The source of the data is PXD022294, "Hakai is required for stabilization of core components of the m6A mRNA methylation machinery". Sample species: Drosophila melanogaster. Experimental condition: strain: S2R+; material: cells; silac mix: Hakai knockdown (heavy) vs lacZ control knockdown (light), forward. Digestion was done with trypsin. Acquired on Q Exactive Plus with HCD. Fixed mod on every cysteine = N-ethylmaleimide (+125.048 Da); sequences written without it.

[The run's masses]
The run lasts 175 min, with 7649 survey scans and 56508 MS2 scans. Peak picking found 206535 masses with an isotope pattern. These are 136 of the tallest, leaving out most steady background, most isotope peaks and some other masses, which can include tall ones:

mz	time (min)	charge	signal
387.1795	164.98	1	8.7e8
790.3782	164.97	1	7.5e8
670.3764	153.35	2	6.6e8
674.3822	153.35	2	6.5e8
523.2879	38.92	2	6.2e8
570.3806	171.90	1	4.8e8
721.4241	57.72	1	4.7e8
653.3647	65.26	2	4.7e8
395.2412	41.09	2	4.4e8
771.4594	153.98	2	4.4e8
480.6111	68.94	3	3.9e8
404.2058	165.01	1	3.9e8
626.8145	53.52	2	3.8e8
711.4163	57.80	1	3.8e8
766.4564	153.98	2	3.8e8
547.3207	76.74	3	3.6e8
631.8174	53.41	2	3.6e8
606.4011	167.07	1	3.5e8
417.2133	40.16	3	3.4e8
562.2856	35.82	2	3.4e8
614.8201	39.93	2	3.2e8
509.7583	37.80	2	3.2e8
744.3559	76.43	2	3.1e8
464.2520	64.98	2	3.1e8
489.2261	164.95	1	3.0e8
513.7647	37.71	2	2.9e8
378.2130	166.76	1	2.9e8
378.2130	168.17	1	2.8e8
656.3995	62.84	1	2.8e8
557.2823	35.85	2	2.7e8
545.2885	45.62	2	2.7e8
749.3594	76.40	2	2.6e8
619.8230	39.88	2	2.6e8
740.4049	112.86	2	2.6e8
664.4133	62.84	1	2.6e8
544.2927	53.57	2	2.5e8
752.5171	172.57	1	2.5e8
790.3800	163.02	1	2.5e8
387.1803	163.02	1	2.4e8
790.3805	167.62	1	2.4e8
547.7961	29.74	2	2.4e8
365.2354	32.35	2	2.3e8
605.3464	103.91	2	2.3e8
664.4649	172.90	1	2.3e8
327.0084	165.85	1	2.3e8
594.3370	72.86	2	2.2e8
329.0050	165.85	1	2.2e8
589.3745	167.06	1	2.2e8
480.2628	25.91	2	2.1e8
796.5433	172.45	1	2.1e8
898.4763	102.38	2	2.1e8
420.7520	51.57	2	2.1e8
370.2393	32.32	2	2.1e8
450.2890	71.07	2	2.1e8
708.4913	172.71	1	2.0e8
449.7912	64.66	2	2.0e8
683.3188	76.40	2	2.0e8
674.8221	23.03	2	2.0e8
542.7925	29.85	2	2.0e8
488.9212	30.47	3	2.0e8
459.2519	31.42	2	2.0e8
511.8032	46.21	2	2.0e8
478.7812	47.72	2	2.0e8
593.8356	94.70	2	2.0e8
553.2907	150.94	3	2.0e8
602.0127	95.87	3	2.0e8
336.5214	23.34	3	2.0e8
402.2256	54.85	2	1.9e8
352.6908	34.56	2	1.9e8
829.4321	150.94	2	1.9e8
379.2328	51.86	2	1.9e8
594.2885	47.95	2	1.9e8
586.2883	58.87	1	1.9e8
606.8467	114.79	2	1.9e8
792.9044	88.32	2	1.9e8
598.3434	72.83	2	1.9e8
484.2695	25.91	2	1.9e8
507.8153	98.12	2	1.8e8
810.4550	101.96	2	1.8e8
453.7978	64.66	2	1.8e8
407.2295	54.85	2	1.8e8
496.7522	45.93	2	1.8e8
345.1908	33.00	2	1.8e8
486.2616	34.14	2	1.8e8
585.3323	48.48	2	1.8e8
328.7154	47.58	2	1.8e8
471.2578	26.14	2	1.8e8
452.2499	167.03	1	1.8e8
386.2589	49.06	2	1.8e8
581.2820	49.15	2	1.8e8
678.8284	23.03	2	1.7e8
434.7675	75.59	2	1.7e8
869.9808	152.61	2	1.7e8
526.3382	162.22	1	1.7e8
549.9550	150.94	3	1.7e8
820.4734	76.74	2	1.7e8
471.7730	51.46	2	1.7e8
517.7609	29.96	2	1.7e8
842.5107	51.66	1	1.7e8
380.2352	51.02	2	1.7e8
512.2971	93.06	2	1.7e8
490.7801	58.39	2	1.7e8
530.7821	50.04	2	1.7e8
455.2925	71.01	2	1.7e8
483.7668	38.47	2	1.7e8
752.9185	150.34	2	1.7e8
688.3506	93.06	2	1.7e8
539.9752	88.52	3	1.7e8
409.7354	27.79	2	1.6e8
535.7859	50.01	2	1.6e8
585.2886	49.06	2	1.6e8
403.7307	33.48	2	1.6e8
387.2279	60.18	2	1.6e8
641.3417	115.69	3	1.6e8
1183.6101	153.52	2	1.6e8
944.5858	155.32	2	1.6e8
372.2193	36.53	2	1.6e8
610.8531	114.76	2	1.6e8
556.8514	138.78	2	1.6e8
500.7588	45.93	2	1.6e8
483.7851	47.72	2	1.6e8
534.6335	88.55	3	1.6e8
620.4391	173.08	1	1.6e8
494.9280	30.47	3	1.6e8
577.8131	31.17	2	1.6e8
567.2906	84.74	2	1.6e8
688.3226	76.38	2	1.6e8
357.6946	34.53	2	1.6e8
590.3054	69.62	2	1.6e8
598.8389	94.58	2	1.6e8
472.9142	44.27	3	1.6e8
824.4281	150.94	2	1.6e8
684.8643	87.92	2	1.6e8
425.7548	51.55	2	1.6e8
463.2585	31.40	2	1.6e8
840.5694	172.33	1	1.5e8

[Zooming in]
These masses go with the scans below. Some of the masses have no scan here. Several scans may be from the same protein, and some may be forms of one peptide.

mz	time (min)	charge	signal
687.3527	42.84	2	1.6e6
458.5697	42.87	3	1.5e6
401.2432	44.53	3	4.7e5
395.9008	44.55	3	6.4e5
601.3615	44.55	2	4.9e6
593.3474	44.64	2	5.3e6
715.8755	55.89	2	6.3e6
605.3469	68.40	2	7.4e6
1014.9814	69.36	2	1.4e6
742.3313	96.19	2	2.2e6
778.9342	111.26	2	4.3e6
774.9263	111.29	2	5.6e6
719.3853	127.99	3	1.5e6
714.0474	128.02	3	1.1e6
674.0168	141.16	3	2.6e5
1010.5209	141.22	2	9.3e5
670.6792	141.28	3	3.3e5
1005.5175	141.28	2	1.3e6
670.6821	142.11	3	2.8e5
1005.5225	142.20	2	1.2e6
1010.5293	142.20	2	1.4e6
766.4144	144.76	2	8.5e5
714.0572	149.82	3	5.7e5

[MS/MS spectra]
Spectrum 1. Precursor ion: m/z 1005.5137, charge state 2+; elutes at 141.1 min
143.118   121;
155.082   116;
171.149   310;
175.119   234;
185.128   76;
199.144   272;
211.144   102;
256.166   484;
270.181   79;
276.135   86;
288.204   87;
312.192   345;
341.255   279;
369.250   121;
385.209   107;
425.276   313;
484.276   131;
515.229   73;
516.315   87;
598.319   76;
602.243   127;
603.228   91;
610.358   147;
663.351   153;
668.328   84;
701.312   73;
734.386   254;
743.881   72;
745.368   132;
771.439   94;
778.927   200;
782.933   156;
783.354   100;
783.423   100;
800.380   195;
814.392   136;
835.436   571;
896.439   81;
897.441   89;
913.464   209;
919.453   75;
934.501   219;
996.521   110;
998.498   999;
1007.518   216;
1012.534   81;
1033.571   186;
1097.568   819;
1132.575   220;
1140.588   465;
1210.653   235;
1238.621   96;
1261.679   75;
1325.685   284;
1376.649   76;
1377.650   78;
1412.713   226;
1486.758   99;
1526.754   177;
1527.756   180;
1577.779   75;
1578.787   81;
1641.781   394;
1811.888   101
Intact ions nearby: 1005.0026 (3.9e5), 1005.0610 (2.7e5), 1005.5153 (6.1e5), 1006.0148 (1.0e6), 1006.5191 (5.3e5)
Identified fragments:
mz,ion
175.119,y1 +R
288.204,y2 +I
516.315,y4 +DI
663.351,y5 +M[+15.9949]
734.386,y6 +A
835.436,y7 +T
998.498,y8 +Y
1097.568,y9 +V
1210.653,y10 +I
1325.685,y11 +D
1412.713,y12 +S
1526.754,y13 +N
1641.781,y14 +D
1811.888,y16 +GI
199.144,b2 +VV
256.166,b3 +G
369.250,b4 +I
484.276,b5 +D
598.319,b6 +N
800.380,b8 +SD
913.464,b9 +I
1012.534,b10 +V
771.439,y7-64
934.501,y8-64
1033.571,y9-64
1261.679,y11-64
1577.779,y14-64
897.441,y16-18^2
668.328,b7-17
783.354,b8-17
896.439,b9-17
171.149,a2
341.255,a4
270.181,VGI internal
385.209,VGID internal
1527.756,y13 M+1
1578.787,y14-64 M+1
Rank 1: VVGIDNSDIVYTAM[+15.9949]DIIR
Match confidence: secure, 99%
Protein: type I protein arginine methyltransferase (Art3, Q9VFB3)

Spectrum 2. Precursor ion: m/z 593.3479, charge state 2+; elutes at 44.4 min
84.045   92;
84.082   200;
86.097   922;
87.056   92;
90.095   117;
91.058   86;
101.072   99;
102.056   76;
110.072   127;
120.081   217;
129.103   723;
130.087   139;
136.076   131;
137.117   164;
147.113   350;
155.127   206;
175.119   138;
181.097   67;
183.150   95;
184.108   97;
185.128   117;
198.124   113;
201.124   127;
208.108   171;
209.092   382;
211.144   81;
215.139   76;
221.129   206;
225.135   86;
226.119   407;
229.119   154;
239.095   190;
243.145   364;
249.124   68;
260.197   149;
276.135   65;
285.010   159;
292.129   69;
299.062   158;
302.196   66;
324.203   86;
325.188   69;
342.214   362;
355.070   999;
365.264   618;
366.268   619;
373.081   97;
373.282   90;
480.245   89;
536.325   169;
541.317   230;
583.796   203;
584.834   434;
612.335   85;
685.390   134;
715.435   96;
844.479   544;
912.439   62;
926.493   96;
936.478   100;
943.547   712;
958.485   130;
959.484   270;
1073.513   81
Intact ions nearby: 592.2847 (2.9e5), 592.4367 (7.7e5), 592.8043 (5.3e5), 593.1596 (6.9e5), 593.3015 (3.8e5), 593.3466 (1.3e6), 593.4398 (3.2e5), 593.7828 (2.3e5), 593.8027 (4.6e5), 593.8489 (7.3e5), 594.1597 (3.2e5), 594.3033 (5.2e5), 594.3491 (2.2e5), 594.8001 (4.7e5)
Identified fragments:
mz,ion
147.113,y1 +K
260.197,y2 +I
373.282,y3 +L
715.435,y6 +NVE
844.479,y7 +E
943.547,y8 +V
536.325,y9^2 +K
243.145,b2 +NK
342.214,b3 +V
926.493,b8
129.103,y1-18
130.087,y1-17
225.135,b2-18
226.119,b2-17
324.203,b3-18
325.188,b3-17
87.056,a1
584.834,precursor-17^2
84.045,imm(E-18)
84.082,imm(K-17)
86.097,imm(L/I)
102.056,imm(E)
Rank 1: NKVENVELIK
Match confidence: secure, 99%
Protein: type I protein arginine methyltransferase (Art3, Q9VFB3)

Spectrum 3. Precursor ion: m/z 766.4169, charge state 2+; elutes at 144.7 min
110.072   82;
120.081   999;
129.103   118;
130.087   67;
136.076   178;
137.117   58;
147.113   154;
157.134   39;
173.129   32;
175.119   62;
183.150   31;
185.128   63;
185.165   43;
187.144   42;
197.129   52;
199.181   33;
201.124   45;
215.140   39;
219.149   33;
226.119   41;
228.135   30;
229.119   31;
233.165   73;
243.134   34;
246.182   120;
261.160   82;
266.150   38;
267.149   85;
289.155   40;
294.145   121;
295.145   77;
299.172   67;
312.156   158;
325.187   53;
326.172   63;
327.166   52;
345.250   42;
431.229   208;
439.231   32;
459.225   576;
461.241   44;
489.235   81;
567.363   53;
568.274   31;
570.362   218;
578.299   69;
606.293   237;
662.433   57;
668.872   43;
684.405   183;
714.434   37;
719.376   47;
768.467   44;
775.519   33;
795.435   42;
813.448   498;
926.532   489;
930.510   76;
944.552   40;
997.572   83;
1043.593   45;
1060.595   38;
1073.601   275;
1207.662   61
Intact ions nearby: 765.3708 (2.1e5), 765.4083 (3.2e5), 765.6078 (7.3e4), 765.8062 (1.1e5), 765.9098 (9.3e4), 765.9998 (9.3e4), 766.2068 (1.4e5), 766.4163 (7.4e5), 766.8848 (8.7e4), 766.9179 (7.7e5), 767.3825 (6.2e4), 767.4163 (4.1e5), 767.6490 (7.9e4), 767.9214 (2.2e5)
Identified fragments:
mz,ion
147.113,y1 +K
246.182,y2 +V
345.250,y3 +V
570.362,y5 +PQ
684.405,y6 +N
813.448,y7 +E
926.532,y8 +I
1073.601,y9 +F
312.156,b3 +[-17.0265]-QTV
459.225,b4 +F
606.293,b5 +F
719.376,b6 +I
129.103,y1-18
130.087,y1-17
795.435,y7-18
294.145,b3-18
431.229,a4
578.299,a5
173.129,TV-28 internal
201.124,TV internal
215.140,IE-28 internal
226.119,PQ internal
228.135,QV internal
233.165,FI-28 internal
243.134,IE internal
261.160,FI internal
267.149,FF-28 internal
295.145,FF internal
325.187,PQV internal
439.231,NPQV internal
120.081,imm(F)
Rank 1: [-17.0265]-QTVFFIENPQVVK
Match confidence: secure, 99%
Protein: type I protein arginine methyltransferase (Art3, Q9VFB3)

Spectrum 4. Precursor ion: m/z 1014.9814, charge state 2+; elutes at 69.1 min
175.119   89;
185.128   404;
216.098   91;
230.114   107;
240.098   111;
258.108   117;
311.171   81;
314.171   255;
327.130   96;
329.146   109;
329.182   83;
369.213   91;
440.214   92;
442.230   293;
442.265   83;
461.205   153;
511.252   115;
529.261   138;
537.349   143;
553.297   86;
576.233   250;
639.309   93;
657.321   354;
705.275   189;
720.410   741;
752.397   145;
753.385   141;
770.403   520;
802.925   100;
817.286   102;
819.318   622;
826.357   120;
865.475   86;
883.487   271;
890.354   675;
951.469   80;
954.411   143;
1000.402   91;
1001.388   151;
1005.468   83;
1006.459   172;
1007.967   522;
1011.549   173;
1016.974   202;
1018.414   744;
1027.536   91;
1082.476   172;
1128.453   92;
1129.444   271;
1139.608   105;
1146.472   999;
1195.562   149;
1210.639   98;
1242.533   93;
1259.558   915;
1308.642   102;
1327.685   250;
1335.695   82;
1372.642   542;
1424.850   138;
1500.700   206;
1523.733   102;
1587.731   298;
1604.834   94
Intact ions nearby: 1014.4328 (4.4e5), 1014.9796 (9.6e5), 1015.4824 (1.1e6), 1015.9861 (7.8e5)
Identified fragments:
mz,ion
461.205,y3 +M[+15.9949]ER[+10.0083]
576.233,y4 +D
705.275,y5 +E
819.318,y6 +N
890.354,y7 +A
1018.414,y8 +Q
1146.472,y9 +Q
1259.558,y10 +L
1372.642,y11 +L
1500.700,y12 +Q
1587.731,y13 +S
185.128,b2 +IA
314.171,b3 +E
442.230,b4 +Q
529.261,b5 +S
657.321,b6 +Q
770.403,b7 +L
883.487,b8 +L
1011.549,b9 +Q
1139.608,b10 +Q
1210.639,b11 +A
826.357,y7-64
954.411,y8-64
1000.402,y8-18
1001.388,y8-17
1082.476,y9-64
1128.453,y9-18
1129.444,y9-17
1195.562,y10-64
1242.533,y10-17
1308.642,y11-64
1523.733,y13-64
511.252,b5-18
639.309,b6-18
752.397,b7-18
753.385,b7-17
865.475,b8-18
1006.459,precursor-17^2
216.098,QS internal
230.114,EQ-28 internal
240.098,EQ-18 internal
258.108,EQ internal
311.171,SQL-18 internal
329.146,AEQ internal
329.182,SQL internal
442.265,SQLL internal
Rank 1: IAEQSQLLQQANEDM[+15.9949]ER[+10.0083]
Match confidence: secure, 99%
Protein: type I protein arginine methyltransferase (Art3, Q9VFB3)

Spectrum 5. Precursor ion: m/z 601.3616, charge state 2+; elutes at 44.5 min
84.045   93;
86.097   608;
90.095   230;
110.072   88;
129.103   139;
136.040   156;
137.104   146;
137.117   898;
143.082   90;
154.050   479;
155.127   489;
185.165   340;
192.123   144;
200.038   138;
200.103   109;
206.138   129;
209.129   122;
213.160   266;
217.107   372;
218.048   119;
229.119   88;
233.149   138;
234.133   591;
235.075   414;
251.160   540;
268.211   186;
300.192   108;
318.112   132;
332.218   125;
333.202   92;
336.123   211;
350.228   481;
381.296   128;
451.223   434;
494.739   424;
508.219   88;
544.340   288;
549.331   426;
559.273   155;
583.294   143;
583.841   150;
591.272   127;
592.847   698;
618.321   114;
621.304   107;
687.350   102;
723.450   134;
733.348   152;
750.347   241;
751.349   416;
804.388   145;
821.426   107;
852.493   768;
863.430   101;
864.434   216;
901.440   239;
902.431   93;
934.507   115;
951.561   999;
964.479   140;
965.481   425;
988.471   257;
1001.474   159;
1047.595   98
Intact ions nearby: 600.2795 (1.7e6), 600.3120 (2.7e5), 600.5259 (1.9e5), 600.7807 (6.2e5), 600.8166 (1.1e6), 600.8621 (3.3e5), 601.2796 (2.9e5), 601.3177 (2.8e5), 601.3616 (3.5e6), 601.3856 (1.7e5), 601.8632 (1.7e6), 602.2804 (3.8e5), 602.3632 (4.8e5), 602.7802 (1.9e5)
Identified fragments:
mz,ion
155.127,y1 +K[+8.0142]
268.211,y2 +I
381.296,y3 +L
723.450,y6 +NVE
852.493,y7 +E
951.561,y8 +V
544.340,y9^2 +K[+8.0142]
251.160,b2 +NK[+8.0142]
350.228,b3 +V
821.426,b7
934.507,b8 +L
1047.595,b9 +I
137.117,y1-18
233.149,b2-18
234.133,b2-17
332.218,b3-18
333.202,b3-17
592.847,precursor-17^2
229.119,VE internal
84.045,imm(E-18)
86.097,imm(L/I)
Rank 1: NK[+8.0142]VENVELIK[+8.0142]
Match confidence: secure, 99%
Protein: type I protein arginine methyltransferase (Art3, Q9VFB3)

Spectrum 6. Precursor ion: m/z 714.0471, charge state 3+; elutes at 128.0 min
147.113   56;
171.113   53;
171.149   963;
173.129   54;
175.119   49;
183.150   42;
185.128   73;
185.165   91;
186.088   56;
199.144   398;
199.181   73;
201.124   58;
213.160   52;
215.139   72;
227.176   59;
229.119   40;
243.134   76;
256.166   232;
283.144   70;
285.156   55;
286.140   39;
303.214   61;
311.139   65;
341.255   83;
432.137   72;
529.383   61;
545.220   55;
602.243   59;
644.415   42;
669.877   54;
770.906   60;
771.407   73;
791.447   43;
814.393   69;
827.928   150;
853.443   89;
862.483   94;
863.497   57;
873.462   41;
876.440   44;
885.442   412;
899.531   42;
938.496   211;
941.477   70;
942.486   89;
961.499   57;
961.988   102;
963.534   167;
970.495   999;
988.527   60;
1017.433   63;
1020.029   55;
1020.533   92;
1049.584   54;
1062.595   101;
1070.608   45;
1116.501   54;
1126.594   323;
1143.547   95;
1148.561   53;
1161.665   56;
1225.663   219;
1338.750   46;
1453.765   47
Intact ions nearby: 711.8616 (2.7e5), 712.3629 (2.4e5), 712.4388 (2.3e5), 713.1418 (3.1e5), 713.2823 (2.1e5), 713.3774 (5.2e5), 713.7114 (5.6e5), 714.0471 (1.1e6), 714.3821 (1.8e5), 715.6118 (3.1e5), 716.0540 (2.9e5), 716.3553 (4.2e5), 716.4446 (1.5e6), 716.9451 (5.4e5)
Identified fragments:
mz,ion
147.113,y1 +K
303.214,y2 +R
529.383,y4 +II
644.415,y5 +D
791.447,y6 +M[+15.9949]
862.483,y7 +A
963.534,y8 +T
1126.594,y9 +Y
1225.663,y10 +V
1338.750,y11 +I
669.877,y11^2
1453.765,y12 +D
770.906,y13^2 +S
827.928,y14^2 +N
885.442,y15^2 +D
970.495,y17^2 +GI
1020.029,y18^2 +V
199.144,b2 +VV
256.166,b3 +G
899.531,y8-64
1062.595,y9-64
1161.665,y10-64
853.443,y15-64^2
876.440,y15-18^2
938.496,y17-64^2
961.988,y17-17^2
171.149,a2
171.113,GI internal
185.165,IV-28 internal
199.181,II-28 internal
201.124,ID-28 internal
213.160,IV internal
227.176,II internal
229.119,ID internal
286.140,GID internal
432.137,DNSD internal
771.407,y13^2 M+1
1020.533,y18^2 M+1
Rank 1: VVGIDNSDIVYTAM[+15.9949]DIIRK as its M+2 isotope
Match confidence: secure, 99%
Protein: type I protein arginine methyltransferase (Art3, Q9VFB3)

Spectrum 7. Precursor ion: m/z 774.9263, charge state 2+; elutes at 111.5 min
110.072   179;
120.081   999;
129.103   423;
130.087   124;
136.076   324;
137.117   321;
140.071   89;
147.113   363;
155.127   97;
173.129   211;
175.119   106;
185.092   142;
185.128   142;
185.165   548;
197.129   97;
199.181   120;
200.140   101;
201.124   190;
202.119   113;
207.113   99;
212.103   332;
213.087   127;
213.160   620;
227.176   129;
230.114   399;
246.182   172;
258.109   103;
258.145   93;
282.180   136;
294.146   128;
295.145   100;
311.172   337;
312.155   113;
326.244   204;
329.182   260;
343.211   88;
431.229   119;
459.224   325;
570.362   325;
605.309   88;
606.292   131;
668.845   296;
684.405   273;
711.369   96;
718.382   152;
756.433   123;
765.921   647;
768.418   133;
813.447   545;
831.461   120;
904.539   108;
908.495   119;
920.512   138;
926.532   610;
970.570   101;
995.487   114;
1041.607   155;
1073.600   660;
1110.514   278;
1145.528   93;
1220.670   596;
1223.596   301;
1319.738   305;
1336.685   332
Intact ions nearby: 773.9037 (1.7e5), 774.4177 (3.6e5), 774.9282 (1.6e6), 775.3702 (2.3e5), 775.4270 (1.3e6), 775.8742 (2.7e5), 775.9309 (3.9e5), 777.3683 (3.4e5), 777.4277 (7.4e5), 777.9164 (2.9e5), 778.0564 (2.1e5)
Relative to scan 3, this peptide measures about 17.02 Da heavier. Recurring here: scan 3's y1, y2, y5, y6, y7, y8 and y9. Shifted by that mass: that scan's b3 to 329.182.
Identified fragments:
mz,ion
147.113,y1 +K
246.182,y2 +V
570.362,y5 +PQV
684.405,y6 +N
813.447,y7 +E
926.532,y8 +I
1073.600,y9 +F
1220.670,y10 +F
1319.738,y11 +V
230.114,b2 +QT
329.182,b3 +V
129.103,y1-18
130.087,y1-17
212.103,b2-18
213.087,b2-17
311.172,b3-18
312.155,b3-17
459.224,b4-17
605.309,b5-18
606.292,b5-17
202.119,a2
765.921,precursor-18^2
173.129,TV-28 internal
201.124,TV internal
295.145,FF internal
120.081,imm(F)
Rank 1: QTVFFIENPQVVK
Match confidence: secure, 99%
Protein: type I protein arginine methyltransferase (Art3, Q9VFB3)

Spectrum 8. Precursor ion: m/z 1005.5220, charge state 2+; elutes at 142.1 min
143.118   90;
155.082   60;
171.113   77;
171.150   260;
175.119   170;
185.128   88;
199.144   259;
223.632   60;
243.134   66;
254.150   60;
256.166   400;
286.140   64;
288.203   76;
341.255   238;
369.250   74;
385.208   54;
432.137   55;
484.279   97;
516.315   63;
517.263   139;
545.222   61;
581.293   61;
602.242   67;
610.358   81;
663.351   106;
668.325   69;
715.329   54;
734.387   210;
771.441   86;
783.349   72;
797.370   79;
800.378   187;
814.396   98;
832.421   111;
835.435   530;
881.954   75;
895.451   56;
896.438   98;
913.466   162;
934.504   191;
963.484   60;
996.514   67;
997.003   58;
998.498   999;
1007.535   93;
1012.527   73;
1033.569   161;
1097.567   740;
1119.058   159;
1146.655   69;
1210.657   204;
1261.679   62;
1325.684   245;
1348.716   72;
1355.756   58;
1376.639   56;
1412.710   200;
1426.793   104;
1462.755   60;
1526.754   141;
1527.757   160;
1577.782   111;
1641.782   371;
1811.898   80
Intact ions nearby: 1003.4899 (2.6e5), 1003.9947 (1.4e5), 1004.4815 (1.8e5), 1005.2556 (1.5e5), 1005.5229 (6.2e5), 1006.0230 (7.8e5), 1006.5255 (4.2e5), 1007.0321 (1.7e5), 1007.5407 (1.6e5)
The same precursor as scan 1. The peaks in common include that scan's y8, y9, y10, y11, y12, y13, y14 and y16.
Identified fragments:
mz,ion
175.119,y1 +R
288.203,y2 +I
516.315,y4 +DI
663.351,y5 +M[+15.9949]
734.387,y6 +A
835.435,y7 +T
998.498,y8 +Y
1097.567,y9 +V
1210.657,y10 +I
1325.684,y11 +D
1412.710,y12 +S
1526.754,y13 +N
1641.782,y14 +D
1811.898,y16 +GI
199.144,b2 +VV
256.166,b3 +G
369.250,b4 +I
484.279,b5 +D
800.378,b8 +NSD
913.466,b9 +I
1012.527,b10 +V
771.441,y7-64
934.504,y8-64
1033.569,y9-64
1146.655,y10-64
1261.679,y11-64
1348.716,y12-64
1462.755,y13-64
1577.782,y14-64
581.293,b6-17
668.325,b7-17
783.349,b8-17
895.451,b9-18
896.438,b9-17
171.150,a2
341.255,a4
996.514,precursor-18^2
997.003,precursor-17^2
143.118,GI-28 internal
171.113,GI internal
286.140,GID internal
385.208,VGID internal
432.137,DNSD internal
1527.757,y13 M+1
Rank 1: VVGIDNSDIVYTAM[+15.9949]DIIR
Match confidence: secure, 99%
Protein: type I protein arginine methyltransferase (Art3, Q9VFB3)

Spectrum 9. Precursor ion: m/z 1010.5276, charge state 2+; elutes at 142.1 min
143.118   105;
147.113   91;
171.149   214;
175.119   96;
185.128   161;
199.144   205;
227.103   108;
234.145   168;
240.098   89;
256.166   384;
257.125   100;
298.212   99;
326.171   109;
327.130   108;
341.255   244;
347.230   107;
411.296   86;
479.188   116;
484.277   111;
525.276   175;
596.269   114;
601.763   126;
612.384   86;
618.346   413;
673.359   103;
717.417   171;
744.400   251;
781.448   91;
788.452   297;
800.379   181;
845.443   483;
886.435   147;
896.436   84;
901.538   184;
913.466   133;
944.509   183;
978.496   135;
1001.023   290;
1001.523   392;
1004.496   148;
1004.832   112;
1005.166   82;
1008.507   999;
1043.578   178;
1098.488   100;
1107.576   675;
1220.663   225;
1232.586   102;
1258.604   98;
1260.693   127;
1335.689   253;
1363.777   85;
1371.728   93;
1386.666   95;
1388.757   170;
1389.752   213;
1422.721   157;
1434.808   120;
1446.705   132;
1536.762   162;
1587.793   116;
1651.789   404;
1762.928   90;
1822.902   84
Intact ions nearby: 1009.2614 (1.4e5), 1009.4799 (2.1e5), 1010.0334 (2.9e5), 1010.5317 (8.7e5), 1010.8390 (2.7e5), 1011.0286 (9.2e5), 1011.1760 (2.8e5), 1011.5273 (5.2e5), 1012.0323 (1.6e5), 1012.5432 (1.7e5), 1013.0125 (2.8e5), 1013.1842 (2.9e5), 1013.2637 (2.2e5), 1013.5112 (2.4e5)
Compared with scan 8, the neutral mass is about 10.01 Da heavier. The peaks in common include that scan's b2, b3, b5, b8 and b9. Shifted by that mass: that scan's y1 to 185.128, y2 to 298.212, y5 to 673.359, y6 to 744.400, y7 to 845.443.
Identified fragments:
mz,ion
185.128,y1 +R[+10.0083]
298.212,y2 +I
411.296,y3 +I
673.359,y5 +M[+15.9949]D
744.400,y6 +A
845.443,y7 +T
1008.507,y8 +Y
1107.576,y9 +V
1220.663,y10 +I
1335.689,y11 +D
1422.721,y12 +S
1536.762,y13 +N
1651.789,y14 +D
199.144,b2 +VV
256.166,b3 +G
484.277,b5 +ID
800.379,b8 +NSD
913.466,b9 +I
781.448,y7-64
944.509,y8-64
1043.578,y9-64
1587.793,y14-64
896.436,b9-17
171.149,a2
1001.523,precursor-18^2
Rank 1: VVGIDNSDIVYTAM[+15.9949]DIIR[+10.0083]
Match confidence: probable, 90%
Protein: type I protein arginine methyltransferase (Art3, Q9VFB3)

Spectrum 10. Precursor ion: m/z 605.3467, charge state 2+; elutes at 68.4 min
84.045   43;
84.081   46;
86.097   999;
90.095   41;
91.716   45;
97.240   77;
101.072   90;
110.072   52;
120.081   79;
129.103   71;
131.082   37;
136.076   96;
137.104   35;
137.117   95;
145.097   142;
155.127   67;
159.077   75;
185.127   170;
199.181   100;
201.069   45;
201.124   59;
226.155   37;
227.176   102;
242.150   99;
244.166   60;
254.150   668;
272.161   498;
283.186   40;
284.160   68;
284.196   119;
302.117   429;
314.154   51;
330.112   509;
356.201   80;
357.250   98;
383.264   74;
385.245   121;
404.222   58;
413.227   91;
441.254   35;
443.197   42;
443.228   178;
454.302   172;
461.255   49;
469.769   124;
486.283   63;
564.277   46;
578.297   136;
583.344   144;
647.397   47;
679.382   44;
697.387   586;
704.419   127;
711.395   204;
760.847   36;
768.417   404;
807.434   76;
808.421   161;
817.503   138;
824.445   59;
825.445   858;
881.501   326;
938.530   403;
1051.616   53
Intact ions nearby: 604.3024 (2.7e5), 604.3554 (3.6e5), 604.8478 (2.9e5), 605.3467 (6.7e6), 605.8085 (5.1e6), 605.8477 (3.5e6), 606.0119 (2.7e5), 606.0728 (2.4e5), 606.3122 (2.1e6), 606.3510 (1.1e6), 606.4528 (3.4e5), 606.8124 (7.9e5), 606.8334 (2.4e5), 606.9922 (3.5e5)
Identified fragments:
mz,ion
185.127,y1 +R[+10.0083]
284.196,y2 +V
383.264,y3 +V
454.302,y4 +A
583.344,y5 +E
697.387,y6 +N
825.445,y7 +Q
413.227,y7^2
938.530,y8 +L
469.769,y8^2
1051.616,y9 +L
159.077,b2 +AS
272.161,b3 +L
385.245,b4 +L
679.382,y6-18
807.434,y7-18
808.421,y7-17
404.222,y7-18^2
461.255,y8-17^2
254.150,b3-18
131.082,a2
244.166,a3
357.250,a4
199.181,LL-28 internal
201.124,SL internal
227.176,LL internal
242.150,LQ internal
84.045,imm(E-18)
86.097,imm(L/I)
101.072,imm(Q)
Rank 1: ASLLQNEAVVR[+10.0083]
Match confidence: secure, 99%
Protein: type I protein arginine methyltransferase (Art3, Q9VFB3)

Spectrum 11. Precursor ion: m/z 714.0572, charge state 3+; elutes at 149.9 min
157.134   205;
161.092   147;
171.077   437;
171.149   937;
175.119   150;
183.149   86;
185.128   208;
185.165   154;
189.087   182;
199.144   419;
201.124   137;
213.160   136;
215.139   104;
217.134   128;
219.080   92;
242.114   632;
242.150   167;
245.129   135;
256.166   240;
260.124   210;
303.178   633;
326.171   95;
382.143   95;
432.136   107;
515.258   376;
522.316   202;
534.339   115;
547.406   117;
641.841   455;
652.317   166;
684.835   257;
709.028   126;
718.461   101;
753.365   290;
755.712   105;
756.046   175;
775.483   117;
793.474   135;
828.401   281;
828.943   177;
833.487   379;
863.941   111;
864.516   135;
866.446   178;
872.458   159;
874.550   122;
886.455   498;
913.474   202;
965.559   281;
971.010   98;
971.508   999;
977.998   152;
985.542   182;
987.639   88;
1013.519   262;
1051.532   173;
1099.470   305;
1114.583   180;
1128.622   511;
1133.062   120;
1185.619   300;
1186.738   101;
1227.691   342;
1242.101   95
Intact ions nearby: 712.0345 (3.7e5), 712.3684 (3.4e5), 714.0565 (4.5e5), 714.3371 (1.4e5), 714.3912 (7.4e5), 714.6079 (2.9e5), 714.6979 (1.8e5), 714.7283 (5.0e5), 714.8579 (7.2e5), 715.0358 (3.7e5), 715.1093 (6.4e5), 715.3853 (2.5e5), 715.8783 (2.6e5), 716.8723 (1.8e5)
Against scan 9, this peptide measures about 120.11 Da heavier. Shared peaks include scan 9's b2 and b3. Shifted by that mass: scan 9's y5 to 793.474 (y6 here), y6 to 864.516 (y7 here), y7 to 965.559 (y8 here), y8 to 1128.622 (y9 here), y9 to 1227.691 (y10 here).
Identified fragments:
mz,ion
547.406,y4
793.474,y6 +MD
864.516,y7 +A
965.559,y8 +T
1128.622,y9 +Y
1227.691,y10 +V
828.943,y14^2
886.455,y15^2 +D
971.508,y17^2 +GI
199.144,b2 +VV
256.166,b3 +G
171.149,a2
432.136,DNSD internal
Rank 1: VVGIDNSDIVYTAMDIIR[+10.0083]K[+8.0142]
Match confidence: secure, 99%
Protein: type I protein arginine methyltransferase (Art3, Q9VFB3)

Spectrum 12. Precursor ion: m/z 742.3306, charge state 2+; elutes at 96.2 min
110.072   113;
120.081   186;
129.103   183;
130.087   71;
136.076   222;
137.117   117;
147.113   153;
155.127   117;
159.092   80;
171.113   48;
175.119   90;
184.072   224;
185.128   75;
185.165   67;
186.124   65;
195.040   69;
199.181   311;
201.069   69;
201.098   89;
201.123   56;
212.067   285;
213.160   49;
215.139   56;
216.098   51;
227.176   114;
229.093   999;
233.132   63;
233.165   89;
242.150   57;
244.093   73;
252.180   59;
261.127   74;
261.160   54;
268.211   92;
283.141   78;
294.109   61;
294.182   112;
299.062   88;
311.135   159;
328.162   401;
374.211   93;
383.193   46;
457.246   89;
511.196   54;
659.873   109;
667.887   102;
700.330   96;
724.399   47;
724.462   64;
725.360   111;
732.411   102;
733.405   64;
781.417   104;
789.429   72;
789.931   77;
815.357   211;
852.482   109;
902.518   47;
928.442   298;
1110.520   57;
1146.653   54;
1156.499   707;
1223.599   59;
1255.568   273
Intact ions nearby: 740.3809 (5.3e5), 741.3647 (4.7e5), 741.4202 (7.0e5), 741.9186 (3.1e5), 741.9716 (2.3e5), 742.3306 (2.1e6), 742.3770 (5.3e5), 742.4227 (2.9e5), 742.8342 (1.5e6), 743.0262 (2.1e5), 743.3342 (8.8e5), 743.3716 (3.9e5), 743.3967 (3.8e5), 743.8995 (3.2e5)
Identified fragments:
mz,ion
147.113,y1 +K
294.182,y2 +F
457.246,y3 +Y
700.330,y5 +NE
815.357,y6 +D
928.442,y7 +L
1156.499,y8 +C
1255.568,y9 +V
229.093,b2 +NN
328.162,b3 +V
129.103,y1-18
130.087,y1-17
212.067,b2-17
311.135,b3-17
201.098,a2
216.098,NE-28 internal
244.093,NE internal
120.081,imm(F)
136.076,imm(Y)
Rank 1: NNVCLDNEYFK
Match confidence: secure, 99%
Protein: type I protein arginine methyltransferase (Art3, Q9VFB3)

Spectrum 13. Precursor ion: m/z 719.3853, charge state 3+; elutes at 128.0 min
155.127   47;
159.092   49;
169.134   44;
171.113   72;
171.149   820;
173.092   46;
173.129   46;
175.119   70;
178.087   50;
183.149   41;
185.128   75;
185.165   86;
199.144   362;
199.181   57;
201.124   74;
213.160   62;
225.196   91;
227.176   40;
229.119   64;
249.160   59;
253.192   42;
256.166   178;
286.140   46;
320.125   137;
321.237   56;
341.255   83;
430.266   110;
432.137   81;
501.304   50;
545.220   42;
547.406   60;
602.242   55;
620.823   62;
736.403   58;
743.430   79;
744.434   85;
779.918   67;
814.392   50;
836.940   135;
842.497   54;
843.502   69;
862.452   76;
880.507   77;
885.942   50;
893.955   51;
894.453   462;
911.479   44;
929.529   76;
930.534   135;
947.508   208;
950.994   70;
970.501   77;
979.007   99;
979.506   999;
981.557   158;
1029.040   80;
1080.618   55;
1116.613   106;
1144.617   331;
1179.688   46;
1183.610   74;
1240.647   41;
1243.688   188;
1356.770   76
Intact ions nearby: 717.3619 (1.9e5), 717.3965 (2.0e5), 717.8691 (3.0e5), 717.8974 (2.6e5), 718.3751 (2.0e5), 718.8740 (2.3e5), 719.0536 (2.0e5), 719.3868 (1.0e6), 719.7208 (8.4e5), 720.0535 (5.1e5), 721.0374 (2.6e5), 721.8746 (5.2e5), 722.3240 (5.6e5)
Compared with scan 11, the neutral mass is about 15.98 Da heavier. Recurring here: scan 11's b2, b3 and y4. Moved by the same mass, divided by the ion's charge: scan 11's y7 to 880.507, y8 to 981.557, y9 to 1144.617, y10 to 1243.688, y14^2 to 836.940.
Identified fragments:
mz,ion
155.127,y1 +K[+8.0142]
321.237,y2 +R[+10.0083]
547.406,y4 +II
880.507,y7 +AM[+15.9949]D
981.557,y8 +T
1144.617,y9 +Y
1243.688,y10 +V
1356.770,y11 +I
736.403,y12^2 +D
779.918,y13^2 +S
836.940,y14^2 +N
894.453,y15^2 +D
950.994,y16^2 +I
979.506,y17^2 +G
1029.040,y18^2 +V
199.144,b2 +VV
256.166,b3 +G
1080.618,y9-64
1179.688,y10-64
862.452,y15-64^2
885.942,y15-17^2
947.508,y17-64^2
970.501,y17-18^2
171.149,a2
171.113,GI internal
173.092,TA internal
185.165,IV-28 internal
199.181,II-28 internal
201.124,ID-28 internal
213.160,IV internal
227.176,II internal
229.119,ID internal
286.140,GID internal
432.137,DNSD internal
Rank 1: VVGIDNSDIVYTAM[+15.9949]DIIR[+10.0083]K[+8.0142]
Match confidence: secure, 99%
Protein: type I protein arginine methyltransferase (Art3, Q9VFB3)

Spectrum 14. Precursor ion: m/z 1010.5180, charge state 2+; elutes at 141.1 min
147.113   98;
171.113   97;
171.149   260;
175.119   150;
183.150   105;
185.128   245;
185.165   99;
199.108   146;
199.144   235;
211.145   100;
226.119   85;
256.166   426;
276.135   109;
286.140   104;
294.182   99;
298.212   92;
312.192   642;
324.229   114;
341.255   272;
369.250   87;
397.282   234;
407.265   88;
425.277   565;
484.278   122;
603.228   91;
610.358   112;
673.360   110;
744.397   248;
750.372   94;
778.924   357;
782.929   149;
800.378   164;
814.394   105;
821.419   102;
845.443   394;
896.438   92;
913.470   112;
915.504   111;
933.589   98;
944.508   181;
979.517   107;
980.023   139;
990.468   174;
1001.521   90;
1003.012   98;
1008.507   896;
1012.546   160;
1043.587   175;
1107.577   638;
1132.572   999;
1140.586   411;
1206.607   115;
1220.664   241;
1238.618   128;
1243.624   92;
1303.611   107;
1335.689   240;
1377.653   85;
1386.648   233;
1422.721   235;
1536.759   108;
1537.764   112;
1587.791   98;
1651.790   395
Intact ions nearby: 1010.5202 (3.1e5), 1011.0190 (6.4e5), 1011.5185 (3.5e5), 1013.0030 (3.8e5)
Same precursor as scan 9. Recurring here: scan 9's y7, y8, y9, y10, y11, y12, y13 and y14.
Identified fragments:
mz,ion
185.128,y1 +R[+10.0083]
298.212,y2 +I
673.360,y5 +M[+15.9949]DI
744.397,y6 +A
845.443,y7 +T
1008.507,y8 +Y
1107.577,y9 +V
1220.664,y10 +I
1335.689,y11 +D
1422.721,y12 +S
1536.759,y13 +N
1651.790,y14 +D
199.144,b2 +VV
256.166,b3 +G
369.250,b4 +I
484.278,b5 +D
800.378,b8 +NSD
913.470,b9 +I
944.508,y8-64
1587.791,y14-64
896.438,b9-17
171.149,a2
341.255,a4
1001.521,precursor-18^2
171.113,GI internal
286.140,GID internal
1537.764,y13 M+1
Rank 1: VVGIDNSDIVYTAM[+15.9949]DIIR[+10.0083]
Match confidence: secure, 99%
Protein: type I protein arginine methyltransferase (Art3, Q9VFB3)

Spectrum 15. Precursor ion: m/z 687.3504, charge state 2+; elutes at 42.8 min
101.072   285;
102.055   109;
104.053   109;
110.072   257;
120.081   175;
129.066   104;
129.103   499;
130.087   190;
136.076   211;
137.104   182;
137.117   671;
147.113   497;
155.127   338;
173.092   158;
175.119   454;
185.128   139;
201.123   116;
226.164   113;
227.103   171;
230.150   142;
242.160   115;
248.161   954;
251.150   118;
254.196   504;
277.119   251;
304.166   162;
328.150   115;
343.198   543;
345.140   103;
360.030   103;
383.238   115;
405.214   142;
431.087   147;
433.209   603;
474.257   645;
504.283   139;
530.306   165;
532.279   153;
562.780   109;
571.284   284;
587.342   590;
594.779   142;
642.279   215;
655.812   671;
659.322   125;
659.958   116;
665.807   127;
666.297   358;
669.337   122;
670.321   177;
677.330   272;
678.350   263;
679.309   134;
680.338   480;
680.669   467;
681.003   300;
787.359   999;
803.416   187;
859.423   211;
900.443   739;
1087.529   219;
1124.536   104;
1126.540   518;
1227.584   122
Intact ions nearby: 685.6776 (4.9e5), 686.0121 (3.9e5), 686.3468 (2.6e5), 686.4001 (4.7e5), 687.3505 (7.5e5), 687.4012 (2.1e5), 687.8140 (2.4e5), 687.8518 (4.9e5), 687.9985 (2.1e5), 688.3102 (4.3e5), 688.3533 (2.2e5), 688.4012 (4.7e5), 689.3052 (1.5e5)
Identified fragments:
mz,ion
147.113,y1 +K
248.161,y2 +T
474.257,y4 +PE
587.342,y5 +L
803.416,y7 +TD
571.284,b5
787.359,b7 +TD
900.443,b8 +L
1126.540,b10 +PE
1227.584,b11 +T
129.103,y1-18
130.087,y1-17
230.150,y2-18
678.350,precursor-18^2
328.150,PET internal
102.055,imm(E)
Rank 1: GRLEDTDLPETK
Match confidence: probable, 90%
Protein: type I protein arginine methyltransferase (Art3, Q9VFB3)

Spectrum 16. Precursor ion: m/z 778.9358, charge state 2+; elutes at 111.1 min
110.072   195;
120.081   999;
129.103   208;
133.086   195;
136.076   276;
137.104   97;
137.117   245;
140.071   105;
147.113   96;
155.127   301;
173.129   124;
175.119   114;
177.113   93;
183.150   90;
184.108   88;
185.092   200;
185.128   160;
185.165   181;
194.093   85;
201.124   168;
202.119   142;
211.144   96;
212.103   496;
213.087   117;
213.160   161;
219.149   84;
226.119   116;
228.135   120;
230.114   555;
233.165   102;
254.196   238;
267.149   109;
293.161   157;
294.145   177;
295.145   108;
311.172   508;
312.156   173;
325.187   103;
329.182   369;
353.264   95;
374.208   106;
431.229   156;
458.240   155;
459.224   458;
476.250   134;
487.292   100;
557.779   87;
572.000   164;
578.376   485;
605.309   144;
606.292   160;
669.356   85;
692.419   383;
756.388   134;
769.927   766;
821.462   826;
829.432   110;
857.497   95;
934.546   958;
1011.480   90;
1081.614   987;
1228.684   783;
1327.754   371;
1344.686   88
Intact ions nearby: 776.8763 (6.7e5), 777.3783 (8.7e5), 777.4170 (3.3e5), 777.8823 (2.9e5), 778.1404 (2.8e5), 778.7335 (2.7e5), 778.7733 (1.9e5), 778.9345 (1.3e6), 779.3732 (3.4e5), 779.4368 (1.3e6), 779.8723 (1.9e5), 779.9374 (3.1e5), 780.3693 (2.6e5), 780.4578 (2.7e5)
Relative to scan 7, this peptide measures about 8.02 Da heavier. Shared peaks include scan 7's b2 and b3. Moved by the same mass: that scan's y1 to 155.127, y2 to 254.196, y5 to 578.376, y6 to 692.419, y7 to 821.462.
Identified fragments:
mz,ion
155.127,y1 +K[+8.0142]
254.196,y2 +V
353.264,y3 +V
578.376,y5 +PQ
692.419,y6 +N
821.462,y7 +E
934.546,y8 +I
1081.614,y9 +F
1228.684,y10 +F
1327.754,y11 +V
230.114,b2 +QT
329.182,b3 +V
476.250,b4 +F
137.117,y1-18
212.103,b2-18
213.087,b2-17
311.172,b3-18
312.156,b3-17
458.240,b4-18
459.224,b4-17
605.309,b5-18
606.292,b5-17
202.119,a2
769.927,precursor-18^2
173.129,TV-28 internal
201.124,TV internal
226.119,PQ internal
228.135,QV internal
267.149,FF-28 internal
295.145,FF internal
325.187,PQV internal
120.081,imm(F)
Rank 1: QTVFFIENPQVVK[+8.0142]
Match confidence: secure, 99%
Protein: type I protein arginine methyltransferase (Art3, Q9VFB3)

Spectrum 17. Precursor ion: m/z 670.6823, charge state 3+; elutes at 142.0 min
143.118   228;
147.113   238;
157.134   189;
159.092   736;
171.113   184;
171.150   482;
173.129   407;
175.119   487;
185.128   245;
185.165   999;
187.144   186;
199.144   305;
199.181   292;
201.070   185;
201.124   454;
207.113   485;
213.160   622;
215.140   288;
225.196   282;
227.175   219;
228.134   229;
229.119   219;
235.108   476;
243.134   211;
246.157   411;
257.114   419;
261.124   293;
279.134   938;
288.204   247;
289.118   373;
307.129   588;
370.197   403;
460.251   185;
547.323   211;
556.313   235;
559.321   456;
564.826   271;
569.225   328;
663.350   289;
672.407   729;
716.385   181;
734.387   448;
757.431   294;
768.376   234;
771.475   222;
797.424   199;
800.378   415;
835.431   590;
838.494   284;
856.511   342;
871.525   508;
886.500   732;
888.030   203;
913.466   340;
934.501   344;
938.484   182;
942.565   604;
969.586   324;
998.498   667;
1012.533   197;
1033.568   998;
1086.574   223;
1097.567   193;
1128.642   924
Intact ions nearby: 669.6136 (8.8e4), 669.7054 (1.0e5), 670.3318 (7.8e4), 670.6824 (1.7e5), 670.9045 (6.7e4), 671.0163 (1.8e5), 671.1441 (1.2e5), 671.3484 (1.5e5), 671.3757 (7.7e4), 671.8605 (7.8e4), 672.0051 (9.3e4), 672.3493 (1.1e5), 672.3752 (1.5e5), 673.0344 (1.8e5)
The same neutral mass as scan 8, at another charge and at about the same time. Shared peaks include scan 8's b10, y1, y2, y5, y6, y7, y8 and y9.
Identified fragments:
mz,ion
175.119,y1 +R
288.204,y2 +I
663.350,y5 +M[+15.9949]DI
734.387,y6 +A
835.431,y7 +T
998.498,y8 +Y
1097.567,y9 +V
199.144,b2 +VV
800.378,b8
913.466,b9 +I
1012.533,b10 +V
934.501,y8-64
1033.568,y9-64
171.150,a2
Rank 1: VVGIDNSDIVYTAM[+15.9949]DIIR
Match confidence: secure, 99%
Protein: type I protein arginine methyltransferase (Art3, Q9VFB3)

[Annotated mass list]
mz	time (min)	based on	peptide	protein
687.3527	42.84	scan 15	GRLEDTDLPETK	Art3
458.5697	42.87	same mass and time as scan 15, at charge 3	GRLEDTDLPETK	Art3
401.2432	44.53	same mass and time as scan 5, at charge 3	NK[+8.0142]VENVELIK[+8.0142]	Art3
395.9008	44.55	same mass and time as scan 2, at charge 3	NKVENVELIK	Art3
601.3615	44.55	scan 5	NK[+8.0142]VENVELIK[+8.0142]	Art3
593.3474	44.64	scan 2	NKVENVELIK	Art3
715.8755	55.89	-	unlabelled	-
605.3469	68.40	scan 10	ASLLQNEAVVR[+10.0083]	Art3
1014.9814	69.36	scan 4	IAEQSQLLQQANEDM[+15.9949]ER[+10.0083]	Art3
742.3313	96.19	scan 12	NNVCLDNEYFK	Art3
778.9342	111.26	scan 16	QTVFFIENPQVVK[+8.0142]	Art3
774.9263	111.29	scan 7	QTVFFIENPQVVK	Art3
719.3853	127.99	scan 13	VVGIDNSDIVYTAM[+15.9949]DIIR[+10.0083]K[+8.0142]	Art3
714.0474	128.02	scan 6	VVGIDNSDIVYTAM[+15.9949]DIIRK as its M+2 isotope	Art3
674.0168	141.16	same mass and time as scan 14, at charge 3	VVGIDNSDIVYTAM[+15.9949]DIIR[+10.0083]	Art3
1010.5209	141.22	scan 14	VVGIDNSDIVYTAM[+15.9949]DIIR[+10.0083]	Art3
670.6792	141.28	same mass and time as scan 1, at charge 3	VVGIDNSDIVYTAM[+15.9949]DIIR	Art3
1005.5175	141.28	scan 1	VVGIDNSDIVYTAM[+15.9949]DIIR	Art3
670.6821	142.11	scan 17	VVGIDNSDIVYTAM[+15.9949]DIIR	Art3
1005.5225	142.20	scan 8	VVGIDNSDIVYTAM[+15.9949]DIIR	Art3
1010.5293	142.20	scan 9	VVGIDNSDIVYTAM[+15.9949]DIIR[+10.0083]	Art3
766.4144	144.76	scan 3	[-17.0265]-QTVFFIENPQVVK	Art3
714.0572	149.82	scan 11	VVGIDNSDIVYTAMDIIR[+10.0083]K[+8.0142]	Art3

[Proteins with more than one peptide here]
- Scans 1, 2, 3, 4, 5, 6, 7, 8, 9, 10, 11, 12, 13, 14, 15, 16 and 17: 8 peptides of type I protein arginine methyltransferase (Art3, Q9VFB3). These scans cover residues 156-172, 200-210, 233-243, 269-309 and 467-479 of its 516 residues.